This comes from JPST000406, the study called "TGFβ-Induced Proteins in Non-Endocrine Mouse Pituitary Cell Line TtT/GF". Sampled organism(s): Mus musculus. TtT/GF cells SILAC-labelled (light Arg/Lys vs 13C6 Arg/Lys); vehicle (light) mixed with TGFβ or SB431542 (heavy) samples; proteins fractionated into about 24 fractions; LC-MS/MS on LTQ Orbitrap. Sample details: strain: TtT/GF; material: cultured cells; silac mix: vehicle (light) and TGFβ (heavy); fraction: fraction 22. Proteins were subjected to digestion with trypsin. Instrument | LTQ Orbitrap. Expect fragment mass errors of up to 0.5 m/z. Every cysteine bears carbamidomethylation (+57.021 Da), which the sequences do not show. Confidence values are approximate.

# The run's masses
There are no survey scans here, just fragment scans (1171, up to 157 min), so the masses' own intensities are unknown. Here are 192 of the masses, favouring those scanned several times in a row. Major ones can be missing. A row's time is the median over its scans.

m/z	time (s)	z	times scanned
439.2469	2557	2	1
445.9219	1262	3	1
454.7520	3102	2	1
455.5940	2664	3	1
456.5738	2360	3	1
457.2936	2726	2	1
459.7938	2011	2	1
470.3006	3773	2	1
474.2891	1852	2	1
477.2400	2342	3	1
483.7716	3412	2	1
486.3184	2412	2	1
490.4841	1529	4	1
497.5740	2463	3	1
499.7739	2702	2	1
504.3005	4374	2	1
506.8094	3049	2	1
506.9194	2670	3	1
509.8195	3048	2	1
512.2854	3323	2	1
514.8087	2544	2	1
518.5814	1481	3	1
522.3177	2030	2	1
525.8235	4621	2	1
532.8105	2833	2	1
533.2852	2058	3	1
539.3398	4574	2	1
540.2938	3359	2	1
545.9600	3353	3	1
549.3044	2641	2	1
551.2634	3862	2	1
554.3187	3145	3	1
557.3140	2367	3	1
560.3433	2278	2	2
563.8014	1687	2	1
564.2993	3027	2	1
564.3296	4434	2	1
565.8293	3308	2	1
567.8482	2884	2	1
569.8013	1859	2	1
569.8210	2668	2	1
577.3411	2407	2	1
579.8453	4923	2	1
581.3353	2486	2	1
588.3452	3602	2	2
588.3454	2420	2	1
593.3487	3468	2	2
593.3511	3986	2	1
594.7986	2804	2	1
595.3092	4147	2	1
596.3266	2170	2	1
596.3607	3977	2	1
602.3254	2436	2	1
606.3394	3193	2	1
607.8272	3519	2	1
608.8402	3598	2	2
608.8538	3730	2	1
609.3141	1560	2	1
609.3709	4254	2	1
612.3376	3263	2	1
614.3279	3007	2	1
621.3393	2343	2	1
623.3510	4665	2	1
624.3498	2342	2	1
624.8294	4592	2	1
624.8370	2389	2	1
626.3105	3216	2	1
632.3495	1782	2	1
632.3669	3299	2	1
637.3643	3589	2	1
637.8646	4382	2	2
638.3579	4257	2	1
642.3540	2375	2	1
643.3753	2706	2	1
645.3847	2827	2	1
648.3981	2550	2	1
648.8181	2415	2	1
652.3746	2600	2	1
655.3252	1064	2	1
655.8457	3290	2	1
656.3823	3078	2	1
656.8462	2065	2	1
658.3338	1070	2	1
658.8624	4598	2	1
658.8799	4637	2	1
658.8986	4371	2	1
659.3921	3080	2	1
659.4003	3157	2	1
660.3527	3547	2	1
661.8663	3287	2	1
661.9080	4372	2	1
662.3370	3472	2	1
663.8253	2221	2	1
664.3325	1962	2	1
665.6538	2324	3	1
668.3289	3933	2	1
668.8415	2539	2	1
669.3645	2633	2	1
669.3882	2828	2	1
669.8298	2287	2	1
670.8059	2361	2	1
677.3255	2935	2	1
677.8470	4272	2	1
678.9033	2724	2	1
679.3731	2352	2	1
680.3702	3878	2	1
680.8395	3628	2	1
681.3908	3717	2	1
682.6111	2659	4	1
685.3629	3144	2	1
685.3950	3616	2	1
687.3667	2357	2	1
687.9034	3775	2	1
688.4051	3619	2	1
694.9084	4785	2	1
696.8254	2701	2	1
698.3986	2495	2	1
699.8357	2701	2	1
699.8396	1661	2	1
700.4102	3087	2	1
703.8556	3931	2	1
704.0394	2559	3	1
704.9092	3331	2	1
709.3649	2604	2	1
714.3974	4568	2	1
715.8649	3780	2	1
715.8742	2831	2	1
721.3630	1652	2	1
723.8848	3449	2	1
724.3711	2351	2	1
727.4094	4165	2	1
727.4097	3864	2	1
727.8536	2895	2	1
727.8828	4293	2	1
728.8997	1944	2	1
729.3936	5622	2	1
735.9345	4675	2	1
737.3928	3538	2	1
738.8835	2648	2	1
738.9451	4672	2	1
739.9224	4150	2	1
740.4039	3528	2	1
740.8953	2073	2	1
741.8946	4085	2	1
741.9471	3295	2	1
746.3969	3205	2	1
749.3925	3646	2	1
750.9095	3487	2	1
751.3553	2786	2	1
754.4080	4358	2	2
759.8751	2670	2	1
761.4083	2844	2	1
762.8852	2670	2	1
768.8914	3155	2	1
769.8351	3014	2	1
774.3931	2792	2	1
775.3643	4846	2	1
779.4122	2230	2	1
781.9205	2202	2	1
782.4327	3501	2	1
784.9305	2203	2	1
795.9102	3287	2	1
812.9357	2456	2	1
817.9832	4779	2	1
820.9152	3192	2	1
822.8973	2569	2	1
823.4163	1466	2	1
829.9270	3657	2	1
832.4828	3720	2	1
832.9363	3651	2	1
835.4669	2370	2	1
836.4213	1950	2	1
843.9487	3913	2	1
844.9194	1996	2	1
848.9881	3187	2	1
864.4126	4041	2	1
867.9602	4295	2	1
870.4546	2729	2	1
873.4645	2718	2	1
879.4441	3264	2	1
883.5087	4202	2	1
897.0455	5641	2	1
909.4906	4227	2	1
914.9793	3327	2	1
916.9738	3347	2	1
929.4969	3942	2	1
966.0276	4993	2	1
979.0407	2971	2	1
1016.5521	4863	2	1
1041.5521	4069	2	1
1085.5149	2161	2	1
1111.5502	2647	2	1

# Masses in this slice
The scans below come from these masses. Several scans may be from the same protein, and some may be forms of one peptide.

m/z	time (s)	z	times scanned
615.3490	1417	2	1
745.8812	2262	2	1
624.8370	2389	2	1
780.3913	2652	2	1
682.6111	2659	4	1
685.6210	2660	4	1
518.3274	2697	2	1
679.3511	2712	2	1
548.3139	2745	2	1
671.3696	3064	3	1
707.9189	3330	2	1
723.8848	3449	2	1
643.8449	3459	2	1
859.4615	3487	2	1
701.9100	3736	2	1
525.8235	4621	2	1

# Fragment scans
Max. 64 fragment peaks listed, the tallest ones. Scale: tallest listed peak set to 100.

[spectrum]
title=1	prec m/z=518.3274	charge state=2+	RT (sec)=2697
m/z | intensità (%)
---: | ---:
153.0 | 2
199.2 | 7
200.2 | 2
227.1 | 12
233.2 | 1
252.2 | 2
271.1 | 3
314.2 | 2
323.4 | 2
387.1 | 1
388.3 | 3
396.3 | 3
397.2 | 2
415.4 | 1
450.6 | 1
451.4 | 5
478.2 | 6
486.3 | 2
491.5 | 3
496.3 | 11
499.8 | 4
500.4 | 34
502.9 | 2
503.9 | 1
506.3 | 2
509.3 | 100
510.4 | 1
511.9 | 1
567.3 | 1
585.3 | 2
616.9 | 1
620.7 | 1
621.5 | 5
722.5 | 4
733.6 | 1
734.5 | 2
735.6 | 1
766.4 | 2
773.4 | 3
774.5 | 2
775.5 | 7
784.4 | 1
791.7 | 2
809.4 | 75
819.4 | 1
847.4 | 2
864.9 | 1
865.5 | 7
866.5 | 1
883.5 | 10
Match: LLSTVAQAVK(+6) - 0.99
Protein: Protein disulfide-isomerase A5 (Pdia5, Q921X9)
Peaks accounted for: 509.3 (precursor-H2O 2+) | 809.4 (y8) | 227.1 (b2) | 496.3 (b5-H2O) | 883.5 (b9) | 865.5 (b9-H2O) | 199.2 (a2) | 621.5 (y6) | 451.4 (y4) | 722.5 (y7) | 396.3 (y8-H2O 2+) | 314.2 (b3) | 585.3 (b6) | 252.2 (y2)

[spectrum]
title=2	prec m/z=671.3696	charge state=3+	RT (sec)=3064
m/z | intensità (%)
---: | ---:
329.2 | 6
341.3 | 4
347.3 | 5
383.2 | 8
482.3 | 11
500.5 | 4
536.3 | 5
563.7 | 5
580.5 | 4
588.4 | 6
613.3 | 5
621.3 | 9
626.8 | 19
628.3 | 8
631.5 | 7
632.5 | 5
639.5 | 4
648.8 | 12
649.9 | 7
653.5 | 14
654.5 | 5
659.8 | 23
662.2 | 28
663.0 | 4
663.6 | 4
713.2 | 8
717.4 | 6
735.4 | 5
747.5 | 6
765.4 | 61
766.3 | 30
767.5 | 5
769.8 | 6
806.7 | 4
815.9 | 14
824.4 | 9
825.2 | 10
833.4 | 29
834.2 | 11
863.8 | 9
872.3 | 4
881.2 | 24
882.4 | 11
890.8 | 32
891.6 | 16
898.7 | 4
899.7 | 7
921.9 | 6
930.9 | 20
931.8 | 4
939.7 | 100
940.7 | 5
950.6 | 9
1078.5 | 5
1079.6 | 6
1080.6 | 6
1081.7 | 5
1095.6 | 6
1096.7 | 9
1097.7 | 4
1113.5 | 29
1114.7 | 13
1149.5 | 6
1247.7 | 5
Match: K(+6)PDQIFQSYK(+6)PGEVMVK(+6) - 0.99
Protein: Ubiquitin carboxyl-terminal hydrolase 47 (Usp47, Q8BY87)
Peaks accounted for: 939.7 (y16 2+) | 765.4 (y7) | 890.8 (y15 2+) | 766.3 (y7 13C) | 833.4 (y14 2+) | 1113.5 (b9) | 881.2 (b15 2+) | 626.8 (y16 3+) | 815.9 (b14 2+) | 1114.7 (b9 13C) | 482.3 (y4) | 950.6 (b8) | 824.4 (y14-H2O 2+) | 713.2 (y12 2+) | 383.2 (y3) | 899.7 (y8) | 329.2 (b3-H2O) | 1095.6 (b9-H2O) | 717.4 (b6-H2O) | 588.4 (b5) | 1247.7 (b10) | 735.4 (b6) | 347.3 (b3) | 639.5 (y11 2+)

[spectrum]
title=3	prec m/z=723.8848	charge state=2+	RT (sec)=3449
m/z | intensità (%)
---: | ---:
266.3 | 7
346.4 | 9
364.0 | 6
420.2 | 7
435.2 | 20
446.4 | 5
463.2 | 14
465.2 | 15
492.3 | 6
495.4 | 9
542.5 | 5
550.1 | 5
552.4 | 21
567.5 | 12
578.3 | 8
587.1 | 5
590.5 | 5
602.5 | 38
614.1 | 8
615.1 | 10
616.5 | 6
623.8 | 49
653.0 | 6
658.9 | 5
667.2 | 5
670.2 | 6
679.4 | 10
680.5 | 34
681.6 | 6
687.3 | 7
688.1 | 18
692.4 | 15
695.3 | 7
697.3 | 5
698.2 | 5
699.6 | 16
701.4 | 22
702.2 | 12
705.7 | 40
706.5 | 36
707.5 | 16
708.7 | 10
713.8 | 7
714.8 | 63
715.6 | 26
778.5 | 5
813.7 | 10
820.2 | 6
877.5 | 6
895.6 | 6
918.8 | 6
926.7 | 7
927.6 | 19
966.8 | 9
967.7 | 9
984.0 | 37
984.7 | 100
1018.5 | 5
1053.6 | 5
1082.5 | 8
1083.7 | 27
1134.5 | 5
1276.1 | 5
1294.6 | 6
Match: LSYVGNNFGTGALK(+6) - 0.99
Protein: DNA-directed RNA polymerase I subunit RPA49 (Polr1e, Q8K202)
Peaks accounted for: 984.7 (y10) | 714.8 (precursor-H2O 2+) | 623.8 (y12 2+) | 1083.7 (y11) | 552.4 (y6) | 927.6 (y9) | 699.6 (y7) | 615.1 (y12-H2O 2+) | 813.7 (y8) | 495.4 (y5) | 346.4 (b3-H2O) | 266.3 (y2) | 616.5 (b6-H2O) | 895.6 (b8) | 877.5 (b8-H2O) | 1294.6 (b13) | 542.5 (y11 2+) | 1053.6 (b10)

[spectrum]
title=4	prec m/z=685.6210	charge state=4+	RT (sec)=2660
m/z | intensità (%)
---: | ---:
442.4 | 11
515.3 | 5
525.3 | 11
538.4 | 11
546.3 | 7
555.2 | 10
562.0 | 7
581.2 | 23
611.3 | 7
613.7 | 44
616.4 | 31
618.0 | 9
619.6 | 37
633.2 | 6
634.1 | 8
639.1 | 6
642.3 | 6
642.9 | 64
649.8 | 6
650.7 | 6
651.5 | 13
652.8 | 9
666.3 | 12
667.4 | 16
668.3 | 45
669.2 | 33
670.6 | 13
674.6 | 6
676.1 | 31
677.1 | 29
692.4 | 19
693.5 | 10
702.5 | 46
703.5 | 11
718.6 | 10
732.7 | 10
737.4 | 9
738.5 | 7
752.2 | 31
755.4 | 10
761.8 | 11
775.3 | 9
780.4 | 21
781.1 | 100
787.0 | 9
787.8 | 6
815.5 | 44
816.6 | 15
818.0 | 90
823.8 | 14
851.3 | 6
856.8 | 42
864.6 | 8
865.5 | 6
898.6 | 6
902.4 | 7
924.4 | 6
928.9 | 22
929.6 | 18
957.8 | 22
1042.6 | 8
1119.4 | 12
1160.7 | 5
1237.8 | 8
Match: ATVQGAQHVFQHVVPQEGK(+6)PVTNQK(+6) - 0.99
Protein: Bleomycin hydrolase (Blmh, Q8R016)
Peaks accounted for: 781.1 (y21 3+) | 702.5 (b13 2+) | 856.8 (y23 3+) | 619.6 (y11 2+ or b17 3+) | 752.2 (b14 2+) | 928.9 (b17 2+) | 957.8 (b18 2+) | 692.4 (y6) | 823.8 (y22 3+) | 525.3 (y14 3+) | 442.4 (y8 2+) | 761.8 (y20 3+) | 718.6 (y13 2+) | 693.5 (y6 13C) | 787.0 (y14 2+) | 652.8 (b12 2+) | 1237.8 (y11) | 1042.6 (y18 2+) | 864.6 (b16 2+) | 649.8 (y17 3+) | 851.3 (y15 2+) | 924.4 (y16 2+)

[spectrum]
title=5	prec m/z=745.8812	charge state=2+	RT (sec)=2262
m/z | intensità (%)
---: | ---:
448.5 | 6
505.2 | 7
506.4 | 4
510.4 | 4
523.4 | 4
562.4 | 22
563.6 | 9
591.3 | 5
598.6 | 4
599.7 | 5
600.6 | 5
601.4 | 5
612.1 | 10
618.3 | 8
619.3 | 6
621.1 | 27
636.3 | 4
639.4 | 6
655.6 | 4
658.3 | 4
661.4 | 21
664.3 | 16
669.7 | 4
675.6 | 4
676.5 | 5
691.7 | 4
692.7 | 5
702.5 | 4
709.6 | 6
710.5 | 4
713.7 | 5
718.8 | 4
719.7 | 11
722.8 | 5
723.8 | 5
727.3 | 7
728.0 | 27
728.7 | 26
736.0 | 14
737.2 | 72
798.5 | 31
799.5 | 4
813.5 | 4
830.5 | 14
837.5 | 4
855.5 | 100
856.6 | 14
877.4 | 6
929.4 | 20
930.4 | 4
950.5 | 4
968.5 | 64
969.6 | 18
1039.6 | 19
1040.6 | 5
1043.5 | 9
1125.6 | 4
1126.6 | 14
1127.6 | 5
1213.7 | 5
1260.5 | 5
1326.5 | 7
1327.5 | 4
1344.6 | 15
Match: YSNSALGHVNSTIK - 0.99
Protein: Reticulon-4 (Rtn4, Q99P72)
Peaks accounted for: 855.5 (y8) | 737.2 (precursor-H2O 2+) | 968.5 (y9) | 798.5 (y7) | 621.1 (y12 2+) | 562.4 (y5) | 661.4 (y6) | 929.4 (b9) | 1039.6 (y10) | 969.6 (y9 13C) | 1344.6 (b13) | 856.6 (y8 13C) | 1126.6 (y11) | 830.5 (b8) | 612.1 (y12-H2O 2+) | 1043.5 (b10) | 618.3 (b6-H2O) | 505.2 (b5-H2O) | 1040.6 (y10 13C) | 1213.7 (b12-H2O) | 1127.6 (y11 13C) | 950.5 (y9-H2O) | 930.4 (b9 13C) | 837.5 (y8-H2O) | 799.5 (y7 13C) | 636.3 (b6)

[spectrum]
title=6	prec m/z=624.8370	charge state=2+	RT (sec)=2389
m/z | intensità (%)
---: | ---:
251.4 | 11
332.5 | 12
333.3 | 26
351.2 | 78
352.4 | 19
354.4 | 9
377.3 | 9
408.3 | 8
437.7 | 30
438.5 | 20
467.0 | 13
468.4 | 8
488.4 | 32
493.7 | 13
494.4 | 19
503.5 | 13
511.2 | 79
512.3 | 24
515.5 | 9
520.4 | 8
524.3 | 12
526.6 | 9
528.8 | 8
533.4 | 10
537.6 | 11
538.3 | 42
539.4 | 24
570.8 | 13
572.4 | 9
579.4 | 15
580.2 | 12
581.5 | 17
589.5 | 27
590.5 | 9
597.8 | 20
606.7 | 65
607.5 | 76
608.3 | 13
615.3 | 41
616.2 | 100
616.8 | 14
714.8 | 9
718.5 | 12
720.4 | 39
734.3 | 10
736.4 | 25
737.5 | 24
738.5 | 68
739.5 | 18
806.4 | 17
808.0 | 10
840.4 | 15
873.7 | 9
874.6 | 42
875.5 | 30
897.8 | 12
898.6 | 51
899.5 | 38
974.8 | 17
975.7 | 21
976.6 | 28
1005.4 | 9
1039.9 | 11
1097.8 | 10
Match: SSVTHLLCPTK(+6) - 0.99
Protein: Sodium-coupled neutral amino acid symporter 2 (Slc38a2, Q8CFE6)
Peaks accounted for: 616.2 (precursor-H2O 2+) | 511.2 (y4) | 351.2 (y3) | 738.5 (b7) | 898.6 (b8) | 874.6 (y7) | 720.4 (b7-H2O or y6-NH3) | 899.5 (b8 13C) | 488.4 (y8 2+) | 875.5 (y7 13C) | 333.3 (y3-H2O) | 737.5 (y6) | 975.7 (y8) | 352.4 (y3 13C) | 494.4 (b5-H2O or y4-NH3) | 739.5 (b7 13C) | 581.5 (y10 2+)

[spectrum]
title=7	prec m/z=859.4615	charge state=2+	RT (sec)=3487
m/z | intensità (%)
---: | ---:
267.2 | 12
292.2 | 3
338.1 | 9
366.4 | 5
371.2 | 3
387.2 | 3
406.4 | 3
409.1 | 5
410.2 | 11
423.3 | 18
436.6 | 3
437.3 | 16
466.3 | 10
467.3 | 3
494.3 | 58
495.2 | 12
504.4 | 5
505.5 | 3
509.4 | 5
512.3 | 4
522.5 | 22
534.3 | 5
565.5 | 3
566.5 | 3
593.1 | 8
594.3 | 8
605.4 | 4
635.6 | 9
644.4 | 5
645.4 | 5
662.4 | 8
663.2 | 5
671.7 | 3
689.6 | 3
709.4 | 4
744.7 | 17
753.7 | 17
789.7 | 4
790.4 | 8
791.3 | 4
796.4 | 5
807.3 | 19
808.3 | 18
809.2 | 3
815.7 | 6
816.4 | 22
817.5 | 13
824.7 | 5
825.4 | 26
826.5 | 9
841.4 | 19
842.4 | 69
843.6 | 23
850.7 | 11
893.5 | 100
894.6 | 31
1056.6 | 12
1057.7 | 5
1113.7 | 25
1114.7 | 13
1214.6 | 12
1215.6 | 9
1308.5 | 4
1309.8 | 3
Match: IVYQTGYPSSIVSAAR(+6) - 0.99
Protein: Superkiller complex protein 3 (Skic3, F8VPK0)
Peaks accounted for: 893.5 (y9) | 894.6 (y9 13C) | 825.4 (b7) | 1113.7 (y11) | 807.3 (b7-H2O) | 753.7 (y14 2+) | 1114.7 (y11 13C) | 1214.6 (y12) | 1056.6 (y10) | 850.7 (precursor-H2O 2+) | 410.2 (y4) | 1215.6 (y12 13C) | 826.5 (b7 13C) | 662.4 (b6) | 796.4 (y8) | 1057.7 (y10 13C) | 644.4 (b6-H2O) | 509.4 (y5) | 709.4 (y7) | 1308.5 (b12)

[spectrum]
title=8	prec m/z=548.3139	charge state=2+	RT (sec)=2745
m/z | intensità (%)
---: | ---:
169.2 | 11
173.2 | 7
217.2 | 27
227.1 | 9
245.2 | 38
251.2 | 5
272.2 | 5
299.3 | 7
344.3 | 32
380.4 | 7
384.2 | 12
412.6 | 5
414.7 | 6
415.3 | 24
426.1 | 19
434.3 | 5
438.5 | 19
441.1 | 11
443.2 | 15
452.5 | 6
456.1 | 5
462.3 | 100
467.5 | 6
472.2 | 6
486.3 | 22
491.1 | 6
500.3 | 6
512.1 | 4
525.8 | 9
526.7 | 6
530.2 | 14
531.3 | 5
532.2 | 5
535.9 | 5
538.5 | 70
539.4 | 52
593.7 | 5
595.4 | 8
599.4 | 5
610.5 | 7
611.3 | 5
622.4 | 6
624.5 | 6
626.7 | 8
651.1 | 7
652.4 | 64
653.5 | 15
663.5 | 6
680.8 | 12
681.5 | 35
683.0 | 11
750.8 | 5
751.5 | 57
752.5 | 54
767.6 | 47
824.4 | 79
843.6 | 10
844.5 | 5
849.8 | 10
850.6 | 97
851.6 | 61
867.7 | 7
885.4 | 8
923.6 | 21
Match: TAVGPALAAYR(+6) - 0.99
Protein: CCN family member 2 (Ccn2, P29268)
Peaks accounted for: 462.3 (y9 2+) | 824.4 (y8) | 767.6 (y7) | 681.5 (b8) | 344.3 (y2) | 415.3 (y3) | 486.3 (y4) | 923.6 (y9) | 384.2 (y7 2+) | 173.2 (b2) | 610.5 (b7) | 663.5 (b8-H2O) | 272.2 (b3) | 599.4 (y5)

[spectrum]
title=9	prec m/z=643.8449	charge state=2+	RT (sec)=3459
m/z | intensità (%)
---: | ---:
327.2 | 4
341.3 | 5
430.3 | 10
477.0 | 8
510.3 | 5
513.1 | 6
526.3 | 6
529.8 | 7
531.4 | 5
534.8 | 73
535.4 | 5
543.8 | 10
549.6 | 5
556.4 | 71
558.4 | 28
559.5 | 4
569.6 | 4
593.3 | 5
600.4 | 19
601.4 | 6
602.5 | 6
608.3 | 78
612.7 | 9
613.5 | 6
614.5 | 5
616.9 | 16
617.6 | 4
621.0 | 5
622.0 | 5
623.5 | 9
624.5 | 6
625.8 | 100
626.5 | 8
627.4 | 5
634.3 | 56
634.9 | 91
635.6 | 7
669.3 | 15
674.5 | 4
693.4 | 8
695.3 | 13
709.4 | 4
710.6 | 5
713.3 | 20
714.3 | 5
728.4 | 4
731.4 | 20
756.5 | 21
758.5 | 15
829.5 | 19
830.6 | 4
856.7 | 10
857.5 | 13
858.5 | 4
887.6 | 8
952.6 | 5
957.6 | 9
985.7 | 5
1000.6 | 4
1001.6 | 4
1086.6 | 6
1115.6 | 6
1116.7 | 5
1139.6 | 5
Match: VTTQTSLPMFR(+6) - 0.99
Protein: Sorting nexin-1 (Snx1, Q9WV80)
Peaks accounted for: 634.9 (precursor-H2O 2+) | 534.8 (y9-H2O 2+) | 556.4 (y4) | 756.5 (y6) | 731.4 (b7) | 713.3 (b7-H2O) | 600.4 (b6-H2O) | 669.3 (y5) | 857.5 (y7) | 543.8 (y9 2+) | 430.3 (b4) | 1086.6 (y9) | 531.4 (b5) | 985.7 (y8) | 714.3 (b7-H2O 13C) | 858.5 (y7 13C)

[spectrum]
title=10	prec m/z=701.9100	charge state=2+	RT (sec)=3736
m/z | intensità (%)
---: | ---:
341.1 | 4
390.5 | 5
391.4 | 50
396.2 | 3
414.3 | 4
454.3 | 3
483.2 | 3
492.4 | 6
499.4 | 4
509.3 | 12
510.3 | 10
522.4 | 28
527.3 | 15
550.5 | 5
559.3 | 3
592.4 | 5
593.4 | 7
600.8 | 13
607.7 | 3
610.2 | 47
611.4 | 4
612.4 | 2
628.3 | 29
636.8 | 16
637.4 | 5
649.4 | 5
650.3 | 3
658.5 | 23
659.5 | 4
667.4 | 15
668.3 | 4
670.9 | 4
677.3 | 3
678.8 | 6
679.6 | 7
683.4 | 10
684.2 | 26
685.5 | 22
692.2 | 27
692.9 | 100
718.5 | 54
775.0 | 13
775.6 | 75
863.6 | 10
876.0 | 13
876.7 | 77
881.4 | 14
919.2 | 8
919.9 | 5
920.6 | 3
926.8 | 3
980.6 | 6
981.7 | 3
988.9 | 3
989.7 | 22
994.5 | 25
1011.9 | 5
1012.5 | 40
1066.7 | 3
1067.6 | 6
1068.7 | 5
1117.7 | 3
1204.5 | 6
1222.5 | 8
Match: LATQLTGPVMPIR(+6) - 0.99
Protein: Large ribosomal subunit protein eL13 (Rpl13, P47963)
Peaks accounted for: 692.9 (precursor-H2O 2+) | 876.7 (y8) | 775.6 (y7) | 718.5 (y6) | 391.4 (y3) | 610.2 (y11 2+) | 1012.5 (b10) | 628.3 (b6) | 522.4 (y4) | 994.5 (b10-H2O) | 685.5 (b7) | 989.7 (y9) | 527.3 (b5) | 667.4 (b7-H2O) | 881.4 (b9) | 509.3 (b5-H2O) | 863.6 (b9-H2O) | 1222.5 (b12) | 499.4 (a5) | 414.3 (b4) | 396.2 (b4-H2O) | 1117.7 (y10)

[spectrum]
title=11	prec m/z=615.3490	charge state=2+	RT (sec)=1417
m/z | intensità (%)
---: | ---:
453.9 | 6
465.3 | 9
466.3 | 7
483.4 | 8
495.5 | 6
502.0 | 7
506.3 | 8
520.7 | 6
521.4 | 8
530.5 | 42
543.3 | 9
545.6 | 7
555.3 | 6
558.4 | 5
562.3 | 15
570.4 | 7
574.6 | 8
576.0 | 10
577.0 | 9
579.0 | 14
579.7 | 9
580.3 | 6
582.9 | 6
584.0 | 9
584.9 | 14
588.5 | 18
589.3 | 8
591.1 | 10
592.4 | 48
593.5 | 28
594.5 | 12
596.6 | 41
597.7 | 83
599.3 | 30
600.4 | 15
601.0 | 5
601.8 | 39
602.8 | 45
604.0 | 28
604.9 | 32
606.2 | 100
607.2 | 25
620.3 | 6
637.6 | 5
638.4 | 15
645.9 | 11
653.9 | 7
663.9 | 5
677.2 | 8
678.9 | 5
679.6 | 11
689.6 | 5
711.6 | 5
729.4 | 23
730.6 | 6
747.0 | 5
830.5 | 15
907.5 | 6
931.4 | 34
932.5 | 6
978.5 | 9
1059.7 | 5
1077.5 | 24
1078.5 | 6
Match: GLGATTHPTAAVK(+6) - 0.99
Protein: Hexokinase-2 (Hk2, O08528)
Peaks accounted for: 606.2 (precursor-H2O 2+) | 592.4 (y6) | 530.5 (y11 2+) | 931.4 (y9) | 1077.5 (b12) | 729.4 (y7) | 830.5 (y8) | 638.4 (b7) | 978.5 (b11) | 502.0 (y10 2+) | 932.5 (y9 13C) | 1078.5 (b12 13C) | 907.5 (b10) | 495.5 (y5) | 730.6 (y7 13C) | 620.3 (b7-H2O)

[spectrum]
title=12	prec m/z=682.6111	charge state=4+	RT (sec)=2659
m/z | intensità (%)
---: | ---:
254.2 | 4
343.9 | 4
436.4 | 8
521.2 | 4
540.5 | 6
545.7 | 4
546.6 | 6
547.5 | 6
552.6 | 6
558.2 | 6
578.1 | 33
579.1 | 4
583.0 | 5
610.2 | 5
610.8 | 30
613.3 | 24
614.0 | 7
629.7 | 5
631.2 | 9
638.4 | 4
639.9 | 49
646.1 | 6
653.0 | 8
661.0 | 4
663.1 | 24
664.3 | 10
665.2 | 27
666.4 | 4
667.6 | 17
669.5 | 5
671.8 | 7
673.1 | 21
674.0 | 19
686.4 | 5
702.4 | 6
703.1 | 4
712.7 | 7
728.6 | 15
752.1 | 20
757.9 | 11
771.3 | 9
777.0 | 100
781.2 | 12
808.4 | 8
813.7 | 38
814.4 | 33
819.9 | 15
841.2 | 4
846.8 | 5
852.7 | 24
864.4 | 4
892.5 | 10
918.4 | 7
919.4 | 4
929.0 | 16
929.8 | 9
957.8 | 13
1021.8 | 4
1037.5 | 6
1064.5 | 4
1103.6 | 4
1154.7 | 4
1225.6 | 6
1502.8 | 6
Against scan 4, the neutral mass is about 12.04 Da lighter. Recurring here: scan 4's b12 2+, b13 2+, b14 2+, b17 2+ and b18 2+. Moved by the same mass, divided by the ion's charge: that scan's y11 to 1225.6, y13 2+ to 712.7, y14 2+ to 781.2, y16 2+ to 918.4, y20 3+ to 757.9.
Match: ATVQGAQHVFQHVVPQEGKPVTNQK - 0.99
Protein: Bleomycin hydrolase (Blmh, Q8R016)
Peaks accounted for: 777.0 (y21 3+) | 639.9 (y17-H2O 3+) | 813.7 (y22-H2O 3+) | 814.4 (y7) | 663.1 (y12 2+) | 613.3 (y11 2+) | 852.7 (y23 3+) | 752.1 (b14 2+) | 929.0 (b17 2+) | 957.8 (b18 2+) | 781.2 (y14 2+) | 757.9 (y20 3+) | 892.5 (b9) | 653.0 (b12 2+) | 436.4 (y8 2+ or y12-H2O 3+) | 712.7 (y13 2+) | 918.4 (y16 2+) | 1502.8 (b14) | 1225.6 (y11) | 702.4 (b13 2+) | 686.4 (y6) | 1021.8 (b19 2+) | 638.4 (b7-H2O) | 254.2 (b3-H2O) | 343.9 (y6 2+)

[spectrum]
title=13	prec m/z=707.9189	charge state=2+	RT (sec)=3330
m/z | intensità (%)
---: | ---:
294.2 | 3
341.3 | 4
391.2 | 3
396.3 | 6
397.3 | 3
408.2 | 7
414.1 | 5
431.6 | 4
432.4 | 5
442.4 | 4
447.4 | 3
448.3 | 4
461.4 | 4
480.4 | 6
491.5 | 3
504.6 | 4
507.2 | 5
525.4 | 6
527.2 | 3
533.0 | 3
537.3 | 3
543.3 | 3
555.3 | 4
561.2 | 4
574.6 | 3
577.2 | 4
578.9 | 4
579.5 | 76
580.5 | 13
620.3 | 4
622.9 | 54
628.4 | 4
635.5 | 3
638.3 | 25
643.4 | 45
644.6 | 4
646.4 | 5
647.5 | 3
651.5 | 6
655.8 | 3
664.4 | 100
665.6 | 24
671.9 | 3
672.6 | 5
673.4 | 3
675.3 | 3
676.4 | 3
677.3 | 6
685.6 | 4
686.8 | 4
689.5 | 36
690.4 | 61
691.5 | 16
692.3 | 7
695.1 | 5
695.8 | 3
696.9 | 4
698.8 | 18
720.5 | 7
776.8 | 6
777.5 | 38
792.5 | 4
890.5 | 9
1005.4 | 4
Match: VAPSAVLGPNVSIGK(+6) - 0.45; alternatively none of these - 0.55
Protein: Mannose-1-phosphate guanylyltransferase regulatory subunit alpha (Gmppa, Q922H4), if the peptide is right
Peaks accounted for: 622.9 (y13 2+) | 777.5 (y8) | 638.3 (b7) | 698.8 (precursor-H2O 2+) | 890.5 (y9) | 720.5 (y7) | 408.2 (b5-H2O) | 677.3 (b8-H2O) | 525.4 (b6) | 507.2 (b6-H2O) | 620.3 (b7-H2O) | 1005.4 (b11) | 792.5 (b9)

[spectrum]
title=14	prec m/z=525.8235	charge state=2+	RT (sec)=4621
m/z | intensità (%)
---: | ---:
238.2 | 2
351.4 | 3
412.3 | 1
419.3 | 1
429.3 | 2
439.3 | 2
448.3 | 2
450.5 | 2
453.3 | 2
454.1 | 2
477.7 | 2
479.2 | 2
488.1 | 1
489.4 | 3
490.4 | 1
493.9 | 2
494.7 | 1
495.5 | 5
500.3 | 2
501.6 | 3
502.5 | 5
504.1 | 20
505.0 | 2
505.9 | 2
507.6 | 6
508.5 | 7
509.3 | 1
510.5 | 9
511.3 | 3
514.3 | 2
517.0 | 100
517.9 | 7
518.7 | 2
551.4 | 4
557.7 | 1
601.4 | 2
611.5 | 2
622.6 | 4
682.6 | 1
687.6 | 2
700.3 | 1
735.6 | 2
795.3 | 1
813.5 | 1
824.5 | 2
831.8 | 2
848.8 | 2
Match: MALLATVLGR(+6) - 0.99
Protein: Multifunctional protein CAD (Cad, B2RQC6)
Peaks accounted for: 517.0 (precursor-H2O 2+) | 622.6 (y6) | 551.4 (y5) | 351.4 (y3) | 831.8 (y8-NH3) | 735.6 (y7) | 601.4 (b6) | 500.3 (b5)

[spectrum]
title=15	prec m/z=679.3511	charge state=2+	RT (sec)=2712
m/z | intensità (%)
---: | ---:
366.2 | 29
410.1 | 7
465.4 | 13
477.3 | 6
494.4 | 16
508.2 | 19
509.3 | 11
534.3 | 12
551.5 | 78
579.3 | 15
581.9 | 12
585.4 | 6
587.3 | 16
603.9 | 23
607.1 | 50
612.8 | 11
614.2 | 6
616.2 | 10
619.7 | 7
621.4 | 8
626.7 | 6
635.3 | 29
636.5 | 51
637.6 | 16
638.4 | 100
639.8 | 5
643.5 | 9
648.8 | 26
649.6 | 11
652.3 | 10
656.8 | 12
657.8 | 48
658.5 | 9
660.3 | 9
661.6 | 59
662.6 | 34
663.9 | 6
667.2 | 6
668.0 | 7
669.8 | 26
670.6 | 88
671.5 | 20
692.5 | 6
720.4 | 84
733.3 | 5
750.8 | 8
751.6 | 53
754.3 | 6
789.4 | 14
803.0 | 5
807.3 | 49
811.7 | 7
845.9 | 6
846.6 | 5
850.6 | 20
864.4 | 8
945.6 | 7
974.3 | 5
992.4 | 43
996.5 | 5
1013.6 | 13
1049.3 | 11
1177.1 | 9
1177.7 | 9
Match: ALCYVISGQGQR(+6) - 0.99
Protein: Microtubule-associated protein 1S (Map1s, Q8C052)
Peaks accounted for: 638.4 (y6) | 670.6 (precursor-H2O 2+) | 720.4 (b6) | 551.5 (y5) | 751.6 (y7) | 607.1 (b5) | 807.3 (b7) | 992.4 (b9) | 366.2 (y3) | 850.6 (y8) | 508.2 (b4) | 494.4 (y4) | 587.3 (y10 2+) | 579.3 (a5) | 789.4 (b7-H2O) | 1013.6 (y9) | 534.3 (y5-NH3) | 1049.3 (b10) | 1177.7 (b11) | 864.4 (b8) | 477.3 (y4-NH3) | 846.6 (b8-H2O) | 733.3 (y7-H2O) | 996.5 (y9-NH3)

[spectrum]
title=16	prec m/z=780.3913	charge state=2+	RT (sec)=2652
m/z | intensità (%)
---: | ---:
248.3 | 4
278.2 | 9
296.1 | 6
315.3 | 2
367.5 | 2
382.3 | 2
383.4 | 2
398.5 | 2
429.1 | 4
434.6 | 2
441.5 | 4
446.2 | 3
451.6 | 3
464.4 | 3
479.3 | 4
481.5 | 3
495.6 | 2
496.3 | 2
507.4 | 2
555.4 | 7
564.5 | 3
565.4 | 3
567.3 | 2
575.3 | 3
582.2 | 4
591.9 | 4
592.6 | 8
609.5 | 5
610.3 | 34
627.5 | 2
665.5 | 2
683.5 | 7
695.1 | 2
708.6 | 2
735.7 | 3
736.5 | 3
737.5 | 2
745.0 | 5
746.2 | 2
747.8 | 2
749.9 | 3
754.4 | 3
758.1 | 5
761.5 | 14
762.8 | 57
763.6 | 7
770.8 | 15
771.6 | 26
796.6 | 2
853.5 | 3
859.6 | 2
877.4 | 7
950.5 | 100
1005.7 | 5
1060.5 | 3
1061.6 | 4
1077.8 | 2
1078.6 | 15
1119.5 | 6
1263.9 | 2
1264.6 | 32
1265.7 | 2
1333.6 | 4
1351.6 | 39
Match: AHSWQPGIQNPYR(+6) - 0.99
Protein: EH domain-binding protein 1-like protein 1 (Ehbp1l1, Q99MS7)
Peaks accounted for: 950.5 (y8) | 1351.6 (y11) | 610.3 (b5) | 1264.6 (y10) | 771.6 (precursor-H2O 2+) | 1078.6 (y9) | 278.2 (b3-H2O) | 683.5 (y5) | 877.4 (b8) | 555.4 (y4) | 1119.5 (b10) | 296.1 (b3) | 745.0 (y12 2+) | 1333.6 (y11-H2O) | 582.2 (a5) | 1061.6 (y9-NH3) | 853.5 (y7) | 1265.7 (y10 13C)

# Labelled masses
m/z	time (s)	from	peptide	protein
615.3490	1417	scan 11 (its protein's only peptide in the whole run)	GLGATTHPTAAVK(+6)	Hk2 (rests on one peptide)
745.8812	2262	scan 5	YSNSALGHVNSTIK	Rtn4
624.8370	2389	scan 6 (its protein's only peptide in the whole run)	SSVTHLLCPTK(+6)	Slc38a2 (rests on one peptide)
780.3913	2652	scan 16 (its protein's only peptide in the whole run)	AHSWQPGIQNPYR(+6)	Ehbp1l1 (rests on one peptide)
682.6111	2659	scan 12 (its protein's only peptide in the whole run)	ATVQGAQHVFQHVVPQEGKPVTNQK	Blmh (rests on one peptide)
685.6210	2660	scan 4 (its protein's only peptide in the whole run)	ATVQGAQHVFQHVVPQEGK(+6)PVTNQK(+6)	Blmh (rests on one peptide)
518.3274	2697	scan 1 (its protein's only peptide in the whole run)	LLSTVAQAVK(+6)	Pdia5 (rests on one peptide)
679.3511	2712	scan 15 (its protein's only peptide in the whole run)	ALCYVISGQGQR(+6)	Map1s (rests on one peptide)
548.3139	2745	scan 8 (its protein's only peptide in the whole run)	TAVGPALAAYR(+6)	Ccn2 (rests on one peptide)
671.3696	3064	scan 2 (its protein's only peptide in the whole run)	K(+6)PDQIFQSYK(+6)PGEVMVK(+6)	Usp47 (rests on one peptide)
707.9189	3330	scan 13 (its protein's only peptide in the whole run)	VAPSAVLGPNVSIGK(+6) (only a guess)	Gmppa, if the peptide is right (rests on one peptide)
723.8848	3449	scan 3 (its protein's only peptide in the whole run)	LSYVGNNFGTGALK(+6)	Polr1e (rests on one peptide)
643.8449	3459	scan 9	VTTQTSLPMFR(+6)	Snx1
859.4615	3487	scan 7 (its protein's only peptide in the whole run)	IVYQTGYPSSIVSAAR(+6)	Skic3 (rests on one peptide)
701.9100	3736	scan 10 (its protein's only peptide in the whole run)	LATQLTGPVMPIR(+6)	Rpl13 (rests on one peptide)
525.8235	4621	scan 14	MALLATVLGR(+6)	Cad